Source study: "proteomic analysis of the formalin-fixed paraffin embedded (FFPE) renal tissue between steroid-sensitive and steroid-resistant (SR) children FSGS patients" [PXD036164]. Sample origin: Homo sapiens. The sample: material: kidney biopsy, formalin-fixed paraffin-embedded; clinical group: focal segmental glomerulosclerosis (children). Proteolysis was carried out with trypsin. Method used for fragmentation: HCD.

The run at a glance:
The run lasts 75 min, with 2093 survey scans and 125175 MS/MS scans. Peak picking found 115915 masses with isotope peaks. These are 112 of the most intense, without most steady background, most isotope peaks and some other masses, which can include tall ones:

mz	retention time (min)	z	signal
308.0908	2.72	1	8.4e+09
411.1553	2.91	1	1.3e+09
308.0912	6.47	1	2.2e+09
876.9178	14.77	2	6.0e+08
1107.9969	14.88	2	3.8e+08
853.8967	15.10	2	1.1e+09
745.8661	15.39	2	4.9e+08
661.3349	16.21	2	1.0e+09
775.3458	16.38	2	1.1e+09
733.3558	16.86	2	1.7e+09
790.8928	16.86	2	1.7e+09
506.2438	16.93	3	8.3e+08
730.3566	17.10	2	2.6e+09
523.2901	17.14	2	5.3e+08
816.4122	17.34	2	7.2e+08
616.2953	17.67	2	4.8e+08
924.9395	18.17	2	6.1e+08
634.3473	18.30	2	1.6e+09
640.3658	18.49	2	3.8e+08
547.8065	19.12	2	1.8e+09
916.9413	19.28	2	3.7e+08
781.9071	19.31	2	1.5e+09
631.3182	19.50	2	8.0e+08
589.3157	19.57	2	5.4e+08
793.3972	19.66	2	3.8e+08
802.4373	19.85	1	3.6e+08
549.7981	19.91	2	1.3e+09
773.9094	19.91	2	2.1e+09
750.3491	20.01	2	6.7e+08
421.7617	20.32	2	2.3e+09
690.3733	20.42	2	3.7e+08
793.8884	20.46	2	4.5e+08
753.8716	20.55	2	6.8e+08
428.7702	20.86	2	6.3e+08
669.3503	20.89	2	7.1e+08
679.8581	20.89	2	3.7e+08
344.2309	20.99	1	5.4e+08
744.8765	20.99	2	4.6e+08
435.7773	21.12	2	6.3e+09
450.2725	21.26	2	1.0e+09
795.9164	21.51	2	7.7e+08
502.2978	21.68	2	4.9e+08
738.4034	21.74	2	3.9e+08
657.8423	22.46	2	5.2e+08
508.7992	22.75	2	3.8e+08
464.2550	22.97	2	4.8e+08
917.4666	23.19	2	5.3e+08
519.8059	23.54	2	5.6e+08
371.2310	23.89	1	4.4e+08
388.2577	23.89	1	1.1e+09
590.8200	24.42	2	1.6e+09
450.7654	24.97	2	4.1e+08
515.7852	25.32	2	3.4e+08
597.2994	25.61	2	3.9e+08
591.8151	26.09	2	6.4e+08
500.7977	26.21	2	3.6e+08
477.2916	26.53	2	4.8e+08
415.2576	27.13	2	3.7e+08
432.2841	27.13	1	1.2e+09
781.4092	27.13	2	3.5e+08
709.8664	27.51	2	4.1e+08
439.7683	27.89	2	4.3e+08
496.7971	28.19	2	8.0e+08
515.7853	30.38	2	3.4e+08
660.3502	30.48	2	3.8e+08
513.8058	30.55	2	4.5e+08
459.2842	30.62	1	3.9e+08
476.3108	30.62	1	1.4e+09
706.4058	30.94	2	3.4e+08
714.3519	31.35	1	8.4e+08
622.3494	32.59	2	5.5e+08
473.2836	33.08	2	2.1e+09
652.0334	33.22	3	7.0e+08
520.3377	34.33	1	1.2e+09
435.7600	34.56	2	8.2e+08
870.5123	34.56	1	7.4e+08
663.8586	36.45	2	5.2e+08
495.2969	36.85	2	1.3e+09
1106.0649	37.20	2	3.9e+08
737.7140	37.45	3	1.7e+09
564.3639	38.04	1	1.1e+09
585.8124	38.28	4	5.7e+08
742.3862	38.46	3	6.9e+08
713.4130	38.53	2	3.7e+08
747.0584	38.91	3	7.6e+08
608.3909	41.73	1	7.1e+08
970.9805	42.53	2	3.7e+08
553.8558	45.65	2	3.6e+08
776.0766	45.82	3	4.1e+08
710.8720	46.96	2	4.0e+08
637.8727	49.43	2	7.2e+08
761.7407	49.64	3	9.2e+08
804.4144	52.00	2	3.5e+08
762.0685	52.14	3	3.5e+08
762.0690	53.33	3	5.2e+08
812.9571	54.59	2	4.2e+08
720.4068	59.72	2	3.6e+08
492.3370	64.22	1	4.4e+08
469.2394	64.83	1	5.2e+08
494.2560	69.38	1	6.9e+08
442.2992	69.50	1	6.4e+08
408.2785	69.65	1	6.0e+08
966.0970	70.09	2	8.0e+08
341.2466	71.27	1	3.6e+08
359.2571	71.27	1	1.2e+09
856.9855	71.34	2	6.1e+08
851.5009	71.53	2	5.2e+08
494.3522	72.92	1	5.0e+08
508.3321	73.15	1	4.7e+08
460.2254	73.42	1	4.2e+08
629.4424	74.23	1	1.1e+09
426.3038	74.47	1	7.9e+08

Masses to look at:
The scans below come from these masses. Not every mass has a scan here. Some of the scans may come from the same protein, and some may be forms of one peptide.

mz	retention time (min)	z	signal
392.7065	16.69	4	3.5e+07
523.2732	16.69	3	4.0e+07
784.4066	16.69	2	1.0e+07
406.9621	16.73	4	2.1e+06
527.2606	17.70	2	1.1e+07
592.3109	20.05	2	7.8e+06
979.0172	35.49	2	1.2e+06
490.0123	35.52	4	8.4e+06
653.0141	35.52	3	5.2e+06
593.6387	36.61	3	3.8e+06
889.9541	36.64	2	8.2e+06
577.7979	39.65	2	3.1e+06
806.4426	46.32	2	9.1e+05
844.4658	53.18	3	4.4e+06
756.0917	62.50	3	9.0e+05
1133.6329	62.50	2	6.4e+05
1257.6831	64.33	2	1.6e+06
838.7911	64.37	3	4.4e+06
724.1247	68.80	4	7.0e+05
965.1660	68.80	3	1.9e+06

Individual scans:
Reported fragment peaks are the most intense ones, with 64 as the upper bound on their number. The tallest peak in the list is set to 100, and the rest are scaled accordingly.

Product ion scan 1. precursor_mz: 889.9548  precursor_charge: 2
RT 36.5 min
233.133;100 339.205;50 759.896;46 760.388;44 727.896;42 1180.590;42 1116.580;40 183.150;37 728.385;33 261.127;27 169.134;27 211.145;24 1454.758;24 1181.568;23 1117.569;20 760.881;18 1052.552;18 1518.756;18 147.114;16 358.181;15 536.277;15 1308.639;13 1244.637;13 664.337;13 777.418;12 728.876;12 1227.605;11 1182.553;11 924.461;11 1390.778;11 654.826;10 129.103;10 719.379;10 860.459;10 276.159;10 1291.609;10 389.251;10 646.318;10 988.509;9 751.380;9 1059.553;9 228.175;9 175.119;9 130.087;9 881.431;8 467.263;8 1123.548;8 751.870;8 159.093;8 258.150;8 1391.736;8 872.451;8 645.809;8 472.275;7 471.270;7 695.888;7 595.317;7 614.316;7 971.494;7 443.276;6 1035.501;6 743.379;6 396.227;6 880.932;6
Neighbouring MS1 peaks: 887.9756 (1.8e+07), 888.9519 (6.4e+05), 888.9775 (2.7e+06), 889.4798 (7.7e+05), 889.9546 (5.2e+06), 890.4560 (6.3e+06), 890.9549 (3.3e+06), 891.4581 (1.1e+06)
Possible identities:
- M(+15.99)LPLQGAQMLQM(+31.99)LEK: tentative
- M(+15.99)LPLQGAQM(+31.99)LQMLEK: doubtful
The doubt is over which residue is modified.
Labelled peaks for the first candidate:
* 147.114 = y1
* 276.159 = y2
* 924.461 = y7
* 1123.548 = y9
* 1180.590 = y10
* 1308.639 = y11
* 654.826 = y11++
* 1518.756 = y13
* 759.896 = y13++
* 261.127 = b2
* 358.181 = b3
* 471.270 = b4
* 1227.605 = b11
* 129.103 = y1-H2O
* 130.087 = y1-NH3
* 258.150 = y2-H2O
* 1035.501 = y8-NH3
* 1291.609 = y11-NH3
* 645.809 = y11-H2O++
* 646.318 = y11-NH3++
* 751.380 = y13-NH3++
* 233.133 = a2
* 880.932 = parent-H2O++
* 881.431 = parent-NH3++
* 339.205 = PLQ internal
* 396.227 = PLQG internal
* 467.263 = PLQGA internal

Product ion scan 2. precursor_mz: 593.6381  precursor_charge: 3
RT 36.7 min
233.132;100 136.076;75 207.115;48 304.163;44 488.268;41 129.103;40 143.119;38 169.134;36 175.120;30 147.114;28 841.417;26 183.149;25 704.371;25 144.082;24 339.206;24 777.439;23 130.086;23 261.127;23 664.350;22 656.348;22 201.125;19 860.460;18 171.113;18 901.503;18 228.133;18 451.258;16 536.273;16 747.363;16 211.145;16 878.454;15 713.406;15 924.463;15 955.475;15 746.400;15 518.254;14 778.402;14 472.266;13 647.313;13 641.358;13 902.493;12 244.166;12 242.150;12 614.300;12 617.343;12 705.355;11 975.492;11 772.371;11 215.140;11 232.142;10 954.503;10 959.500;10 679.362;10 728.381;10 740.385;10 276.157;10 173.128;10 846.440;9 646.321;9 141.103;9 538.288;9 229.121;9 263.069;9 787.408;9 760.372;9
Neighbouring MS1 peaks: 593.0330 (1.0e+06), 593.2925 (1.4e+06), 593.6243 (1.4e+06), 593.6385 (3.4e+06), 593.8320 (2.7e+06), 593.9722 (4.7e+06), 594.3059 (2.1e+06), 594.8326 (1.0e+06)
Possible identities:
- MLPLQGAQM(+31.99)LQM(+15.99)LEK: doubtful
- M(+15.99)LPLQGAQMLQM(+31.99)LEK: doubtful
- M(+15.99)LPLQGAQM(+31.99)LQMLEK: doubtful
The doubt is over which residue is modified.
Labelled peaks for the first candidate:
* 147.114 = y1
* 276.157 = y2
* 536.273 = y4
* 129.103 = y1-H2O
* 130.086 = y1-NH3
* 646.321 = y5-H2O
* 647.313 = y5-NH3

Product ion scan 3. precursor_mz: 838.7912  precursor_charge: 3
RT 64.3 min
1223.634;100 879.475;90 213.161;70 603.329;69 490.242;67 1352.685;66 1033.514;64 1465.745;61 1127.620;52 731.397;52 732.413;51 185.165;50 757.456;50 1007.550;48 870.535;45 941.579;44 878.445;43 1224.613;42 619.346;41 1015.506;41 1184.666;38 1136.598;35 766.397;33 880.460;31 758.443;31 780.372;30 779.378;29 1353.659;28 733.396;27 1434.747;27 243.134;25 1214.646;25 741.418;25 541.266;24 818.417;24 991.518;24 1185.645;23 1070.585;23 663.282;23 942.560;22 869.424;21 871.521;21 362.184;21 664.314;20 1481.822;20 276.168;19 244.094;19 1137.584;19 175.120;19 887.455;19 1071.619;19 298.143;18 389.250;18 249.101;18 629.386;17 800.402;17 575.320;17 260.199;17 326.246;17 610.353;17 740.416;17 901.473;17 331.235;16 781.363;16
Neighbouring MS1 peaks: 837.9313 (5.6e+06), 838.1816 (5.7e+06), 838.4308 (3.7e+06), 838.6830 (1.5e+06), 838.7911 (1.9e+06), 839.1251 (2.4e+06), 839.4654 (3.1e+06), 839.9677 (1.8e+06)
Possible identities:
- (-17.03)-QHLQIQSSQPSLNEAIQNLAAIK: confident
Labelled peaks:
* 260.199 = y2
* 331.235 = y3
* 629.386 = y6
* 757.456 = y7
* 870.535 = y8
* 941.579 = y9
* 1184.666 = y11
* 1481.822 = y14
* 741.418 = y14++
* 249.101 = b2
* 362.184 = b3
* 490.242 = b4
* 603.329 = b5
* 731.397 = b6
* 818.417 = b7
* 1033.514 = b9
* 740.416 = y7-NH3
* 732.413 = y14-H2O++
* 800.402 = b7-H2O
* 1015.506 = b9-H2O
* 541.266 = PSLNE internal
Probably co-isolated: VLLESEQFLTELTR (2+, m/z 839.47): y1 175.120, b2 213.161, y2 276.168, b3 326.246, y3 389.250, y5 619.346, y8 1007.550, y9 1136.598, y10 1223.634

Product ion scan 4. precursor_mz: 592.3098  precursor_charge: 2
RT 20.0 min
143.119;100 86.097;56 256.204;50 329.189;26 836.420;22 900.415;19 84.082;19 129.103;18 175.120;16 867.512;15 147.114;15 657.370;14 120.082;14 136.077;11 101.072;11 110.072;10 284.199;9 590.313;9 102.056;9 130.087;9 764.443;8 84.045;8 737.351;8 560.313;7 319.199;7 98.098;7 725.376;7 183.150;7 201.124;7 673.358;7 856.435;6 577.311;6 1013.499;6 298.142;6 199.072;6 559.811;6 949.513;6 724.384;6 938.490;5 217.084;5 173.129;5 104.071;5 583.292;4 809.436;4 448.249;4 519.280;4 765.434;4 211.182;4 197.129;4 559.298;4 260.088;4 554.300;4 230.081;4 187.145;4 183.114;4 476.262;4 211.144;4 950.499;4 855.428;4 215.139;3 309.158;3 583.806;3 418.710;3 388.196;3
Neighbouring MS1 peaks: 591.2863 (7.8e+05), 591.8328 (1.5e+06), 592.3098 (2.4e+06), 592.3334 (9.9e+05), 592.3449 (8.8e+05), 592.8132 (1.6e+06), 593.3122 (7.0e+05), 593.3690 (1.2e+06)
Possible identities:
- (+57.02)-ILYM(+15.99)AAETAK: fairly confident
Labelled peaks:
* 147.114 = y1
* 319.199 = y3
* 448.249 = y4
* 519.280 = y5
* 590.313 = y6
* 737.351 = y7
* 900.415 = y8
* 1013.499 = y9
* 284.199 = b2
* 129.103 = y1-H2O
* 130.087 = y1-NH3
* 201.124 = y2-NH3
* 673.358 = y7-CH4SO
* 836.420 = y8-CH4SO
* 143.119 = a1
* 256.204 = a2
* 560.313 = parent-CH4SO++
* 84.045 = imm. E-H2O
* 84.082 = imm. K-NH3
* 86.097 = imm. L/I
* 102.056 = imm. E
* 136.077 = imm. Y

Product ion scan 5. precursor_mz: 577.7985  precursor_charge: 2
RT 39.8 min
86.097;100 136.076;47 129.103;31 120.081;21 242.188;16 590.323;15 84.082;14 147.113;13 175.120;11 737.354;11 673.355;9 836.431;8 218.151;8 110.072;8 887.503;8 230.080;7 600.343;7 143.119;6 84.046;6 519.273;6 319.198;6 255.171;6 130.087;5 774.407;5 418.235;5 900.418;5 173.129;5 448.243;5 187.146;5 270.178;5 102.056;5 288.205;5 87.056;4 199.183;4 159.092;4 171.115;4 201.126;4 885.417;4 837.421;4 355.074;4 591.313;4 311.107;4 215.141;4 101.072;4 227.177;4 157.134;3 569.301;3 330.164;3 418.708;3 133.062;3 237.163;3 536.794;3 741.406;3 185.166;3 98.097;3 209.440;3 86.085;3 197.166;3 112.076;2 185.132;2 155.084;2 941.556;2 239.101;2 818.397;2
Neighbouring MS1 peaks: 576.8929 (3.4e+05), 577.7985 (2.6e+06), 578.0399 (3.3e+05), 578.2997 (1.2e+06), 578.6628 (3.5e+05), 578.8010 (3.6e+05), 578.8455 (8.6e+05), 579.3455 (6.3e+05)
Against scan 4, the neutral mass is about 29.02 Da lighter. Shared peaks include that scan's y1, y3, y4, y5, y6, y7 and y8. Moved by the same mass: scan 4's b2 to 255.171.
Possible identities:
- (+27.99)-ILYM(+15.99)AAETAK: fairly confident
Labelled peaks:
* 147.113 = y1
* 218.151 = y2
* 319.198 = y3
* 448.243 = y4
* 519.273 = y5
* 590.323 = y6
* 737.354 = y7
* 900.418 = y8
* 255.171 = b2
* 418.235 = b3
* 129.103 = y1-H2O
* 130.087 = y1-NH3
* 201.126 = y2-NH3
* 673.355 = y7-CH4SO
* 237.163 = b2-H2O
* 227.177 = a2
* 311.107 = YM(+15.99) internal
* 84.046 = imm. E-H2O
* 84.082 = imm. K-NH3
* 86.097 = imm. L/I
* 102.056 = imm. E
* 136.076 = imm. Y

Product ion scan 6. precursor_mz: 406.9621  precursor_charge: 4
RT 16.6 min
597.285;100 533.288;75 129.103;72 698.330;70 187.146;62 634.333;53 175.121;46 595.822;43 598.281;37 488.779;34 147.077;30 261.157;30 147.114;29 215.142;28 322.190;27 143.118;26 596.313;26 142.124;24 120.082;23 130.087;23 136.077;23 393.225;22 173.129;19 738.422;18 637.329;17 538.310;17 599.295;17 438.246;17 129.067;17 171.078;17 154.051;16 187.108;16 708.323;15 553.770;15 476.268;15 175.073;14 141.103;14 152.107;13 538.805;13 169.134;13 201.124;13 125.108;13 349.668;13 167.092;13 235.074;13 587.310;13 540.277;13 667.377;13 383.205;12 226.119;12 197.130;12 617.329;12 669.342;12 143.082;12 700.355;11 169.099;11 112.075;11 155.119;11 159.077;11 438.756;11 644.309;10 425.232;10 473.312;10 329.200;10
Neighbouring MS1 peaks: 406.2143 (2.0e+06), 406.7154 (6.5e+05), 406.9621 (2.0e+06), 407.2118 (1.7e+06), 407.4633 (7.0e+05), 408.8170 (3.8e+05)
Possible identities:
- LSSM(+15.99)DVTHAH(+57.02)LVNK: leaning
- LSSM(+15.99)DVTH(+57.02)AHLVNK: doubtful
The doubt is over which residue is modified.
Labelled peaks for the first candidate:
* 147.114 = y1
* 261.157 = y2
* 473.312 = y4
* 667.377 = y5
* 738.422 = y6
* 438.246 = y7++
* 488.779 = y8++
* 538.310 = y9++
* 595.822 = y10++
* 669.342 = y11++
* 201.124 = b2
* 129.103 = y1-H2O
* 130.087 = y1-NH3
* 587.310 = y10-NH3++
* 173.129 = a2

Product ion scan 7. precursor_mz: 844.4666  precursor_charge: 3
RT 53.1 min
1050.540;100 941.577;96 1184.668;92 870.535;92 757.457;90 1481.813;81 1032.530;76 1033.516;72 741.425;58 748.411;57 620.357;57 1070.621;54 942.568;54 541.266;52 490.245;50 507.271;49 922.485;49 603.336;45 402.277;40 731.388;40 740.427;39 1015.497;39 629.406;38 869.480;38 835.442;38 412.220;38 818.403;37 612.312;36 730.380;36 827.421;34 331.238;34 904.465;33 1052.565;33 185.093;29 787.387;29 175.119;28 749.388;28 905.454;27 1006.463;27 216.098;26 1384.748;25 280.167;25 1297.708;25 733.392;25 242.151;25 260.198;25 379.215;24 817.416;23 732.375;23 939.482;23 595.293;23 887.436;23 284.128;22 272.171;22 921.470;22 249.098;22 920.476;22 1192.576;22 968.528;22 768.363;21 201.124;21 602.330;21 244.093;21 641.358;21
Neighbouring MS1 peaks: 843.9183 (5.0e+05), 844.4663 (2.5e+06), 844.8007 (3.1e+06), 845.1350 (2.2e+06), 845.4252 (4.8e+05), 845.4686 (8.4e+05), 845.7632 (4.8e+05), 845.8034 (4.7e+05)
Relative to scan 3, the neutral mass is about 17.03 Da heavier. The peaks in common include scan 3's y2, y3, y7, y8, y9, y11, y14 and y14++. Moved by the same mass: that scan's b3 to 379.215, b4 to 507.271, b5 to 620.357, b6 to 748.411, b7 to 835.442.
Possible identities:
- QHLQIQSSQPSLNEAIQNLAAIK: confident
Labelled peaks:
* 260.198 = y2
* 331.238 = y3
* 402.277 = y4
* 629.406 = y6
* 757.457 = y7
* 870.535 = y8
* 941.577 = y9
* 1070.621 = y10
* 1184.668 = y11
* 1481.813 = y14
* 741.425 = y14++
* 379.215 = b3
* 507.271 = b4
* 620.357 = b5
* 748.411 = b6
* 835.442 = b7
* 922.485 = b8
* 1050.540 = b9
* 731.388 = b13++
* 740.427 = y7-NH3
* 249.098 = b2-NH3
* 490.245 = b4-NH3
* 602.330 = b5-H2O
* 603.336 = b5-NH3
* 817.416 = b7-H2O
* 818.403 = b7-NH3
* 904.465 = b8-H2O
* 905.454 = b8-NH3
* 1032.530 = b9-H2O
* 1033.516 = b9-NH3
* 787.387 = b14-NH3++
* 185.093 = PS internal
* 201.124 = SL internal
* 216.098 = QS internal
* 242.151 = LQ internal
* 244.093 = NE internal
* 412.220 = PSLN internal
* 541.266 = PSLNE internal

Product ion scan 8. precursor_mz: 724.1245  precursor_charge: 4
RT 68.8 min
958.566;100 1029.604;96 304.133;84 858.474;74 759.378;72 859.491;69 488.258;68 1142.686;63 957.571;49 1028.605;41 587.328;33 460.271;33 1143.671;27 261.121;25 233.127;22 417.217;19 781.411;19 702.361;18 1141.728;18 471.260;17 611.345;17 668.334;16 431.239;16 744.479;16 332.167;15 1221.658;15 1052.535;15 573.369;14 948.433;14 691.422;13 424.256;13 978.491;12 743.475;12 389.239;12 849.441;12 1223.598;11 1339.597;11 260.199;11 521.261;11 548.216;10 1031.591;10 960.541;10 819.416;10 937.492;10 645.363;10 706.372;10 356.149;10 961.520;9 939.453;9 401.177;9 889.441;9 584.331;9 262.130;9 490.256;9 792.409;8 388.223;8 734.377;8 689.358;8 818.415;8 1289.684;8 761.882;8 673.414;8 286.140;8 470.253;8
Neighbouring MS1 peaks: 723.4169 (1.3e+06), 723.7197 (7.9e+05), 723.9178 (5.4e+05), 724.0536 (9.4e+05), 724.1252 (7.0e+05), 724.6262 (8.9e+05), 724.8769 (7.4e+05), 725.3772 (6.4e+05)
Possible identities:
- SALQAIGVEAHQAVM(+15.99)IGDDIVGDVGGAQR: fairly confident
Labelled peaks:
* 431.239 = y4
* 488.258 = y5
* 587.328 = y6
* 702.361 = y7
* 759.378 = y8
* 471.260 = b5
* 584.331 = b6
* 761.882 = b15++
* 818.415 = b16++
* 1223.598 = b25-NH3++

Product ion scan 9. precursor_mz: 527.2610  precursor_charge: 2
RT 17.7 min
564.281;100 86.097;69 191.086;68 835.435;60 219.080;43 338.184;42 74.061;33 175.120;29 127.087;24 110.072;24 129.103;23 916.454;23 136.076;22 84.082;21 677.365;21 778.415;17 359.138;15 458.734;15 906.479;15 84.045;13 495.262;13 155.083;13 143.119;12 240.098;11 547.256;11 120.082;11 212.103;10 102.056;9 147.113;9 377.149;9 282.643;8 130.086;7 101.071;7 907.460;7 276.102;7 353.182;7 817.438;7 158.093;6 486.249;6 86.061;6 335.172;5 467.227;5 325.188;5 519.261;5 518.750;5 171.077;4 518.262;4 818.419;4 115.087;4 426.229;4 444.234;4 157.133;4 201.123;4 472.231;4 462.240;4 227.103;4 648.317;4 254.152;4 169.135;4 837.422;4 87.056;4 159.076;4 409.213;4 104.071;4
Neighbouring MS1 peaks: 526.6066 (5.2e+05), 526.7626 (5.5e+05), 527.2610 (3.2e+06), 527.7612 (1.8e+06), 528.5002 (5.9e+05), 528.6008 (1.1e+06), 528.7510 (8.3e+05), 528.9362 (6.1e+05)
Possible identities:
- M(+15.99)AGTLPEYR: confident
Labelled peaks:
* 175.120 = y1
* 338.184 = y2
* 467.227 = y3
* 564.281 = y4
* 282.643 = y4++
* 677.365 = y5
* 778.415 = y6
* 835.435 = y7
* 906.479 = y8
* 219.080 = b2
* 276.102 = b3
* 377.149 = b4
* 158.093 = y1-NH3
* 547.256 = y4-NH3
* 409.213 = y7-H2O++
* 155.083 = b2-CH4SO
* 212.103 = b3-CH4SO
* 359.138 = b4-H2O
* 191.086 = a2
* 495.262 = parent-CH4SO++
* 518.750 = parent-NH3++
* 159.076 = GT internal
* 227.103 = PE internal
* 74.061 = imm. T
* 84.045 = imm. E-H2O
* 86.097 = imm. L/I
* 102.056 = imm. E
* 136.076 = imm. Y

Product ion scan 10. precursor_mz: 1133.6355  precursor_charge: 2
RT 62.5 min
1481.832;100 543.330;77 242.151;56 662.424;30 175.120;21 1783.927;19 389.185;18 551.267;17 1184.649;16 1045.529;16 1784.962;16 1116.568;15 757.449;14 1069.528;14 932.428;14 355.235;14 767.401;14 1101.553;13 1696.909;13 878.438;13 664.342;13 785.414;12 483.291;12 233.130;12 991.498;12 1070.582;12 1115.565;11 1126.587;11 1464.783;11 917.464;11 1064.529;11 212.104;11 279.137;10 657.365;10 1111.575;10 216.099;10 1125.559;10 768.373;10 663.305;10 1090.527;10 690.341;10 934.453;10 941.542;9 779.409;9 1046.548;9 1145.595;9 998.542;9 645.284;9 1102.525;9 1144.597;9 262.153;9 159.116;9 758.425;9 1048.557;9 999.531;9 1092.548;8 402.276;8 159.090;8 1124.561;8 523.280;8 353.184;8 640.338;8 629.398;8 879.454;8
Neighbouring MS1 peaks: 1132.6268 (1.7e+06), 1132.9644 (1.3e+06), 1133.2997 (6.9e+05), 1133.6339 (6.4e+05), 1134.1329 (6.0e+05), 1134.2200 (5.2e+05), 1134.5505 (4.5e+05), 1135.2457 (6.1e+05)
Compared with scan 7, this peptide measures about 265.12 Da lighter. Shared peaks include scan 7's y4, y6, y7, y11 and y14. Shifted by that mass: scan 7's b4 to 242.151 (b2 here), b5 to 355.235 (b3 here), b6 to 483.291 (b4 here), b8 to 657.365 (b6 here), b9 to 785.414 (b7 here).
Possible identities:
- LQIQSSQPSLNEAIQNLAAIK: confident
Labelled peaks:
* 402.276 = y4
* 629.398 = y6
* 757.449 = y7
* 1184.649 = y11
* 1481.832 = y14
* 1696.909 = y16
* 1783.927 = y17
* 242.151 = b2
* 355.235 = b3
* 483.291 = b4
* 657.365 = b6
* 785.414 = b7
* 1464.783 = y14-NH3
* 640.338 = b6-NH3
* 767.401 = b7-H2O

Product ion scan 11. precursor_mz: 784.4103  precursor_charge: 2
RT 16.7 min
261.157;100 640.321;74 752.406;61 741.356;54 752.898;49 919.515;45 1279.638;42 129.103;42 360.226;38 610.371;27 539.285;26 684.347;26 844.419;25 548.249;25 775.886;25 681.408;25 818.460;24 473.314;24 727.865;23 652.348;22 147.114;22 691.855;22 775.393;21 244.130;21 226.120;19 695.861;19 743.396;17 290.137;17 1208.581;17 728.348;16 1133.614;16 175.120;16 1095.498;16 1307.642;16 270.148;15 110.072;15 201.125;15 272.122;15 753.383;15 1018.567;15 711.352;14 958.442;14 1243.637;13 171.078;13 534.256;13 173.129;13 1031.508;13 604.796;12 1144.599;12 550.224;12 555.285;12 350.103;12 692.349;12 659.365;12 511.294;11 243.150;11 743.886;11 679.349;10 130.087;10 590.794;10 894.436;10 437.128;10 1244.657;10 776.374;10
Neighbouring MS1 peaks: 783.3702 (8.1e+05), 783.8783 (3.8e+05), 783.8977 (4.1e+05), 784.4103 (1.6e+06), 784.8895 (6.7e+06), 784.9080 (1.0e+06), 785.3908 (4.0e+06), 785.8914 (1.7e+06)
Possible identities:
- LSSM(+15.99)DVTHAHLVNK: fairly confident
Labelled peaks:
* 147.114 = y1
* 261.157 = y2
* 360.226 = y3
* 473.314 = y4
* 610.371 = y5
* 681.408 = y6
* 818.460 = y7
* 919.515 = y8
* 1133.614 = y10
* 684.347 = y12++
* 727.865 = y13++
* 201.125 = b2
* 550.224 = b5
* 958.442 = b9
* 1095.498 = b10
* 548.249 = b10++
* 1208.581 = b11
* 604.796 = b11++
* 1307.642 = b12
* 711.352 = b13++
* 129.103 = y1-H2O
* 130.087 = y1-NH3
* 244.130 = y2-NH3
* 652.348 = y12-CH4SO++
* 695.861 = y13-CH4SO++
* 270.148 = b3-H2O
* 894.436 = b9-CH4SO
* 173.129 = a2
* 752.406 = parent-CH4SO++
* 775.393 = parent-H2O++
* 775.886 = parent-NH3++
* 350.103 = SM(+15.99)D internal
* 110.072 = imm. H

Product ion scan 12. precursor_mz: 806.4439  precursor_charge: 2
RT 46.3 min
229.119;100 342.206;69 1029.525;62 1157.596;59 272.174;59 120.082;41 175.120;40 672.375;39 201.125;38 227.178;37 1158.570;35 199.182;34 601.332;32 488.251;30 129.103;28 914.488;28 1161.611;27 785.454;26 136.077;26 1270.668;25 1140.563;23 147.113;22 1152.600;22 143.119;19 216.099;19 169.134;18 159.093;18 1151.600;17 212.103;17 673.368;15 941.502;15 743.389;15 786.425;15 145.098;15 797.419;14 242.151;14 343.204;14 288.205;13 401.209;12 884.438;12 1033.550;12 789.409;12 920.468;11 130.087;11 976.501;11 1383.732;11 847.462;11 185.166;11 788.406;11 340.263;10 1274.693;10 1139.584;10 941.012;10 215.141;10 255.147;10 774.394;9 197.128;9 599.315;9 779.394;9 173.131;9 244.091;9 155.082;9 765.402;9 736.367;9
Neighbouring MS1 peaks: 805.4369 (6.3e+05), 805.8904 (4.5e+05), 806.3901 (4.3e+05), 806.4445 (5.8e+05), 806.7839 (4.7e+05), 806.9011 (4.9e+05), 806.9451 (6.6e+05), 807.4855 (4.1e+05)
Possible identities:
- VELLQDELALSEPR: confident
Labelled peaks:
* 175.120 = y1
* 272.174 = y2
* 401.209 = y3
* 488.251 = y4
* 601.332 = y5
* 672.375 = y6
* 785.454 = y7
* 914.488 = y8
* 1029.525 = y9
* 1157.596 = y10
* 1270.668 = y11
* 1383.732 = y12
* 229.119 = b2
* 342.206 = b3
* 255.147 = y2-NH3
* 1139.584 = y10-H2O
* 1140.563 = y10-NH3
* 201.125 = a2
* 797.419 = parent-H2O++
* 199.182 = LL-CO internal
* 227.178 = LL internal
* 242.151 = LQ internal

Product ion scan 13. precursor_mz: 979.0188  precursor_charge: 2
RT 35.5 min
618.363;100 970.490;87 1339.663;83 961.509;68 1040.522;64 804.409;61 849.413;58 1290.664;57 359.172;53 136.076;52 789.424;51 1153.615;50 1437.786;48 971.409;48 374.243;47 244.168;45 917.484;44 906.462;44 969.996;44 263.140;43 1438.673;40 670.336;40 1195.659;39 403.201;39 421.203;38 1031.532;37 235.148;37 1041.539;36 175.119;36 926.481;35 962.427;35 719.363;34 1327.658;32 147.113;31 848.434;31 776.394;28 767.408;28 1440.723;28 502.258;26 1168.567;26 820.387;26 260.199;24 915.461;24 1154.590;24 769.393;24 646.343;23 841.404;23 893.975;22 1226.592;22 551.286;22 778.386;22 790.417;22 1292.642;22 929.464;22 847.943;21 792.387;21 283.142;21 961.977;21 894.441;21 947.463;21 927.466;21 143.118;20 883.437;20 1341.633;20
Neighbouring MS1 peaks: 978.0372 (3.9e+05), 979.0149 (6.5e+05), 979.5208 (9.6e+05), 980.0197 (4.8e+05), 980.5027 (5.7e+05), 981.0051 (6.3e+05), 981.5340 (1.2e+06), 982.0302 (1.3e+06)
Possible identities:
- VYGTVFHINHGNPFNLK: confident
Labelled peaks:
* 147.113 = y1
* 260.199 = y2
* 374.243 = y3
* 618.363 = y5
* 789.424 = y7
* 926.481 = y8
* 1040.522 = y9
* 1153.615 = y10
* 1290.664 = y11
* 719.363 = y12++
* 847.943 = y15++
* 929.464 = y16++
* 263.140 = b2
* 421.203 = b4
* 804.409 = b7
* 917.484 = b8
* 1031.532 = b9
* 1168.567 = b10
* 1339.663 = b12
* 670.336 = b12++
* 792.387 = b14++
* 849.413 = b15++
* 403.201 = b4-H2O
* 502.258 = b5-H2O
* 235.148 = a2
* 969.996 = parent-H2O++
* 970.490 = parent-NH3++
* 359.172 = NPF internal
* 136.076 = imm. Y

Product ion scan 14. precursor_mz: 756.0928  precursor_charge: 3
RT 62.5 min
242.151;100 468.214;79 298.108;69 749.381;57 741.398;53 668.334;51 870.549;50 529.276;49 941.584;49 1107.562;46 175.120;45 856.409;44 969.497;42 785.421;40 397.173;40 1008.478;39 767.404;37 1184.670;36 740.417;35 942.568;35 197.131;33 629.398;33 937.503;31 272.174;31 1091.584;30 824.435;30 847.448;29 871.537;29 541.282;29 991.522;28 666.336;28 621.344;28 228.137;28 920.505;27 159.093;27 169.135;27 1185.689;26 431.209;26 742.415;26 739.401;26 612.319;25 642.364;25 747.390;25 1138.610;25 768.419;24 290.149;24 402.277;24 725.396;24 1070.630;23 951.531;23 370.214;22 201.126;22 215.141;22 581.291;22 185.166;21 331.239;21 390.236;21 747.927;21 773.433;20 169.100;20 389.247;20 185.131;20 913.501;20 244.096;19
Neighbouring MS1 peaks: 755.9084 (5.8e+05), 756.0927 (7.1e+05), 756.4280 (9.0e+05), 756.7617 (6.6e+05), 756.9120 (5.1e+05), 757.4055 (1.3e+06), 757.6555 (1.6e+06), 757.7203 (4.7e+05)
The same neutral mass as scan 10, at another charge and at about the same time. Recurring here: that scan's b2, b7, y4, y6 and y11.
Possible identities:
- LQIQSSQPSLNEAIQNLAAIK: confident
Labelled peaks:
* 331.239 = y3
* 402.277 = y4
* 629.398 = y6
* 870.549 = y8
* 941.584 = y9
* 1070.630 = y10
* 1184.670 = y11
* 242.151 = b2
* 785.421 = b7
* 969.497 = b9
* 767.404 = b7-H2O
* 370.214 = QIQ internal

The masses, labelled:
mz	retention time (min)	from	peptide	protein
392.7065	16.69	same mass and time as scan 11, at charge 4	LSSM(+15.99)DVTHAHLVNK	GLYAT
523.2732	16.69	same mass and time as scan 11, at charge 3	LSSM(+15.99)DVTHAHLVNK	GLYAT
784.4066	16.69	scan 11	LSSM(+15.99)DVTHAHLVNK	GLYAT
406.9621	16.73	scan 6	LSSM(+15.99)DVTHAH(+57.02)LVNK (site uncertain)	GLYAT
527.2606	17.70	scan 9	M(+15.99)AGTLPEYR	GLYAT
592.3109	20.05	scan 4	(+57.02)-ILYM(+15.99)AAETAK	GLYAT
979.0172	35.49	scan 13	VYGTVFHINHGNPFNLK	GLYAT
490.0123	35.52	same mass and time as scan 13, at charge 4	VYGTVFHINHGNPFNLK	GLYAT
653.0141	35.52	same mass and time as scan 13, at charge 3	VYGTVFHINHGNPFNLK	GLYAT
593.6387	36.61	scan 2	MLPLQGAQM(+31.99)LQM(+15.99)LEK (only a guess)	GLYAT, if the peptide is right
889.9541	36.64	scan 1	M(+15.99)LPLQGAQMLQM(+31.99)LEK (site uncertain)	GLYAT
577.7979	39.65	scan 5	(+27.99)-ILYM(+15.99)AAETAK	GLYAT
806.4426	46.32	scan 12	VELLQDELALSEPR	PPP1R21
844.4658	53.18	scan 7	QHLQIQSSQPSLNEAIQNLAAIK	GLYAT
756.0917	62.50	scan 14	LQIQSSQPSLNEAIQNLAAIK	GLYAT
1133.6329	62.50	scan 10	LQIQSSQPSLNEAIQNLAAIK	GLYAT
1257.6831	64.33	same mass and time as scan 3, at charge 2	(-17.03)-QHLQIQSSQPSLNEAIQNLAAIK	GLYAT
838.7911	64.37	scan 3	(-17.03)-QHLQIQSSQPSLNEAIQNLAAIK	GLYAT
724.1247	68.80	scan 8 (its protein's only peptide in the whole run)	SALQAIGVEAHQAVM(+15.99)IGDDIVGDVGGAQR	LHPP (rests on one peptide)
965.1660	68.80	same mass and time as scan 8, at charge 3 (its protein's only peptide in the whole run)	SALQAIGVEAHQAVM(+15.99)IGDDIVGDVGGAQR	LHPP (rests on one peptide)

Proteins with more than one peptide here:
- Scans 1, 3, 4, 5, 6, 7, 9, 10, 11, 13 and 14: 7 peptides of Glycine N-acyltransferase (GLYAT, Q6IB77). These scans cover residues 2-16, 28-44, 100-122, 132-141, 170-183 and 230-238 of its 296 residues. Scan 2 may belong here too.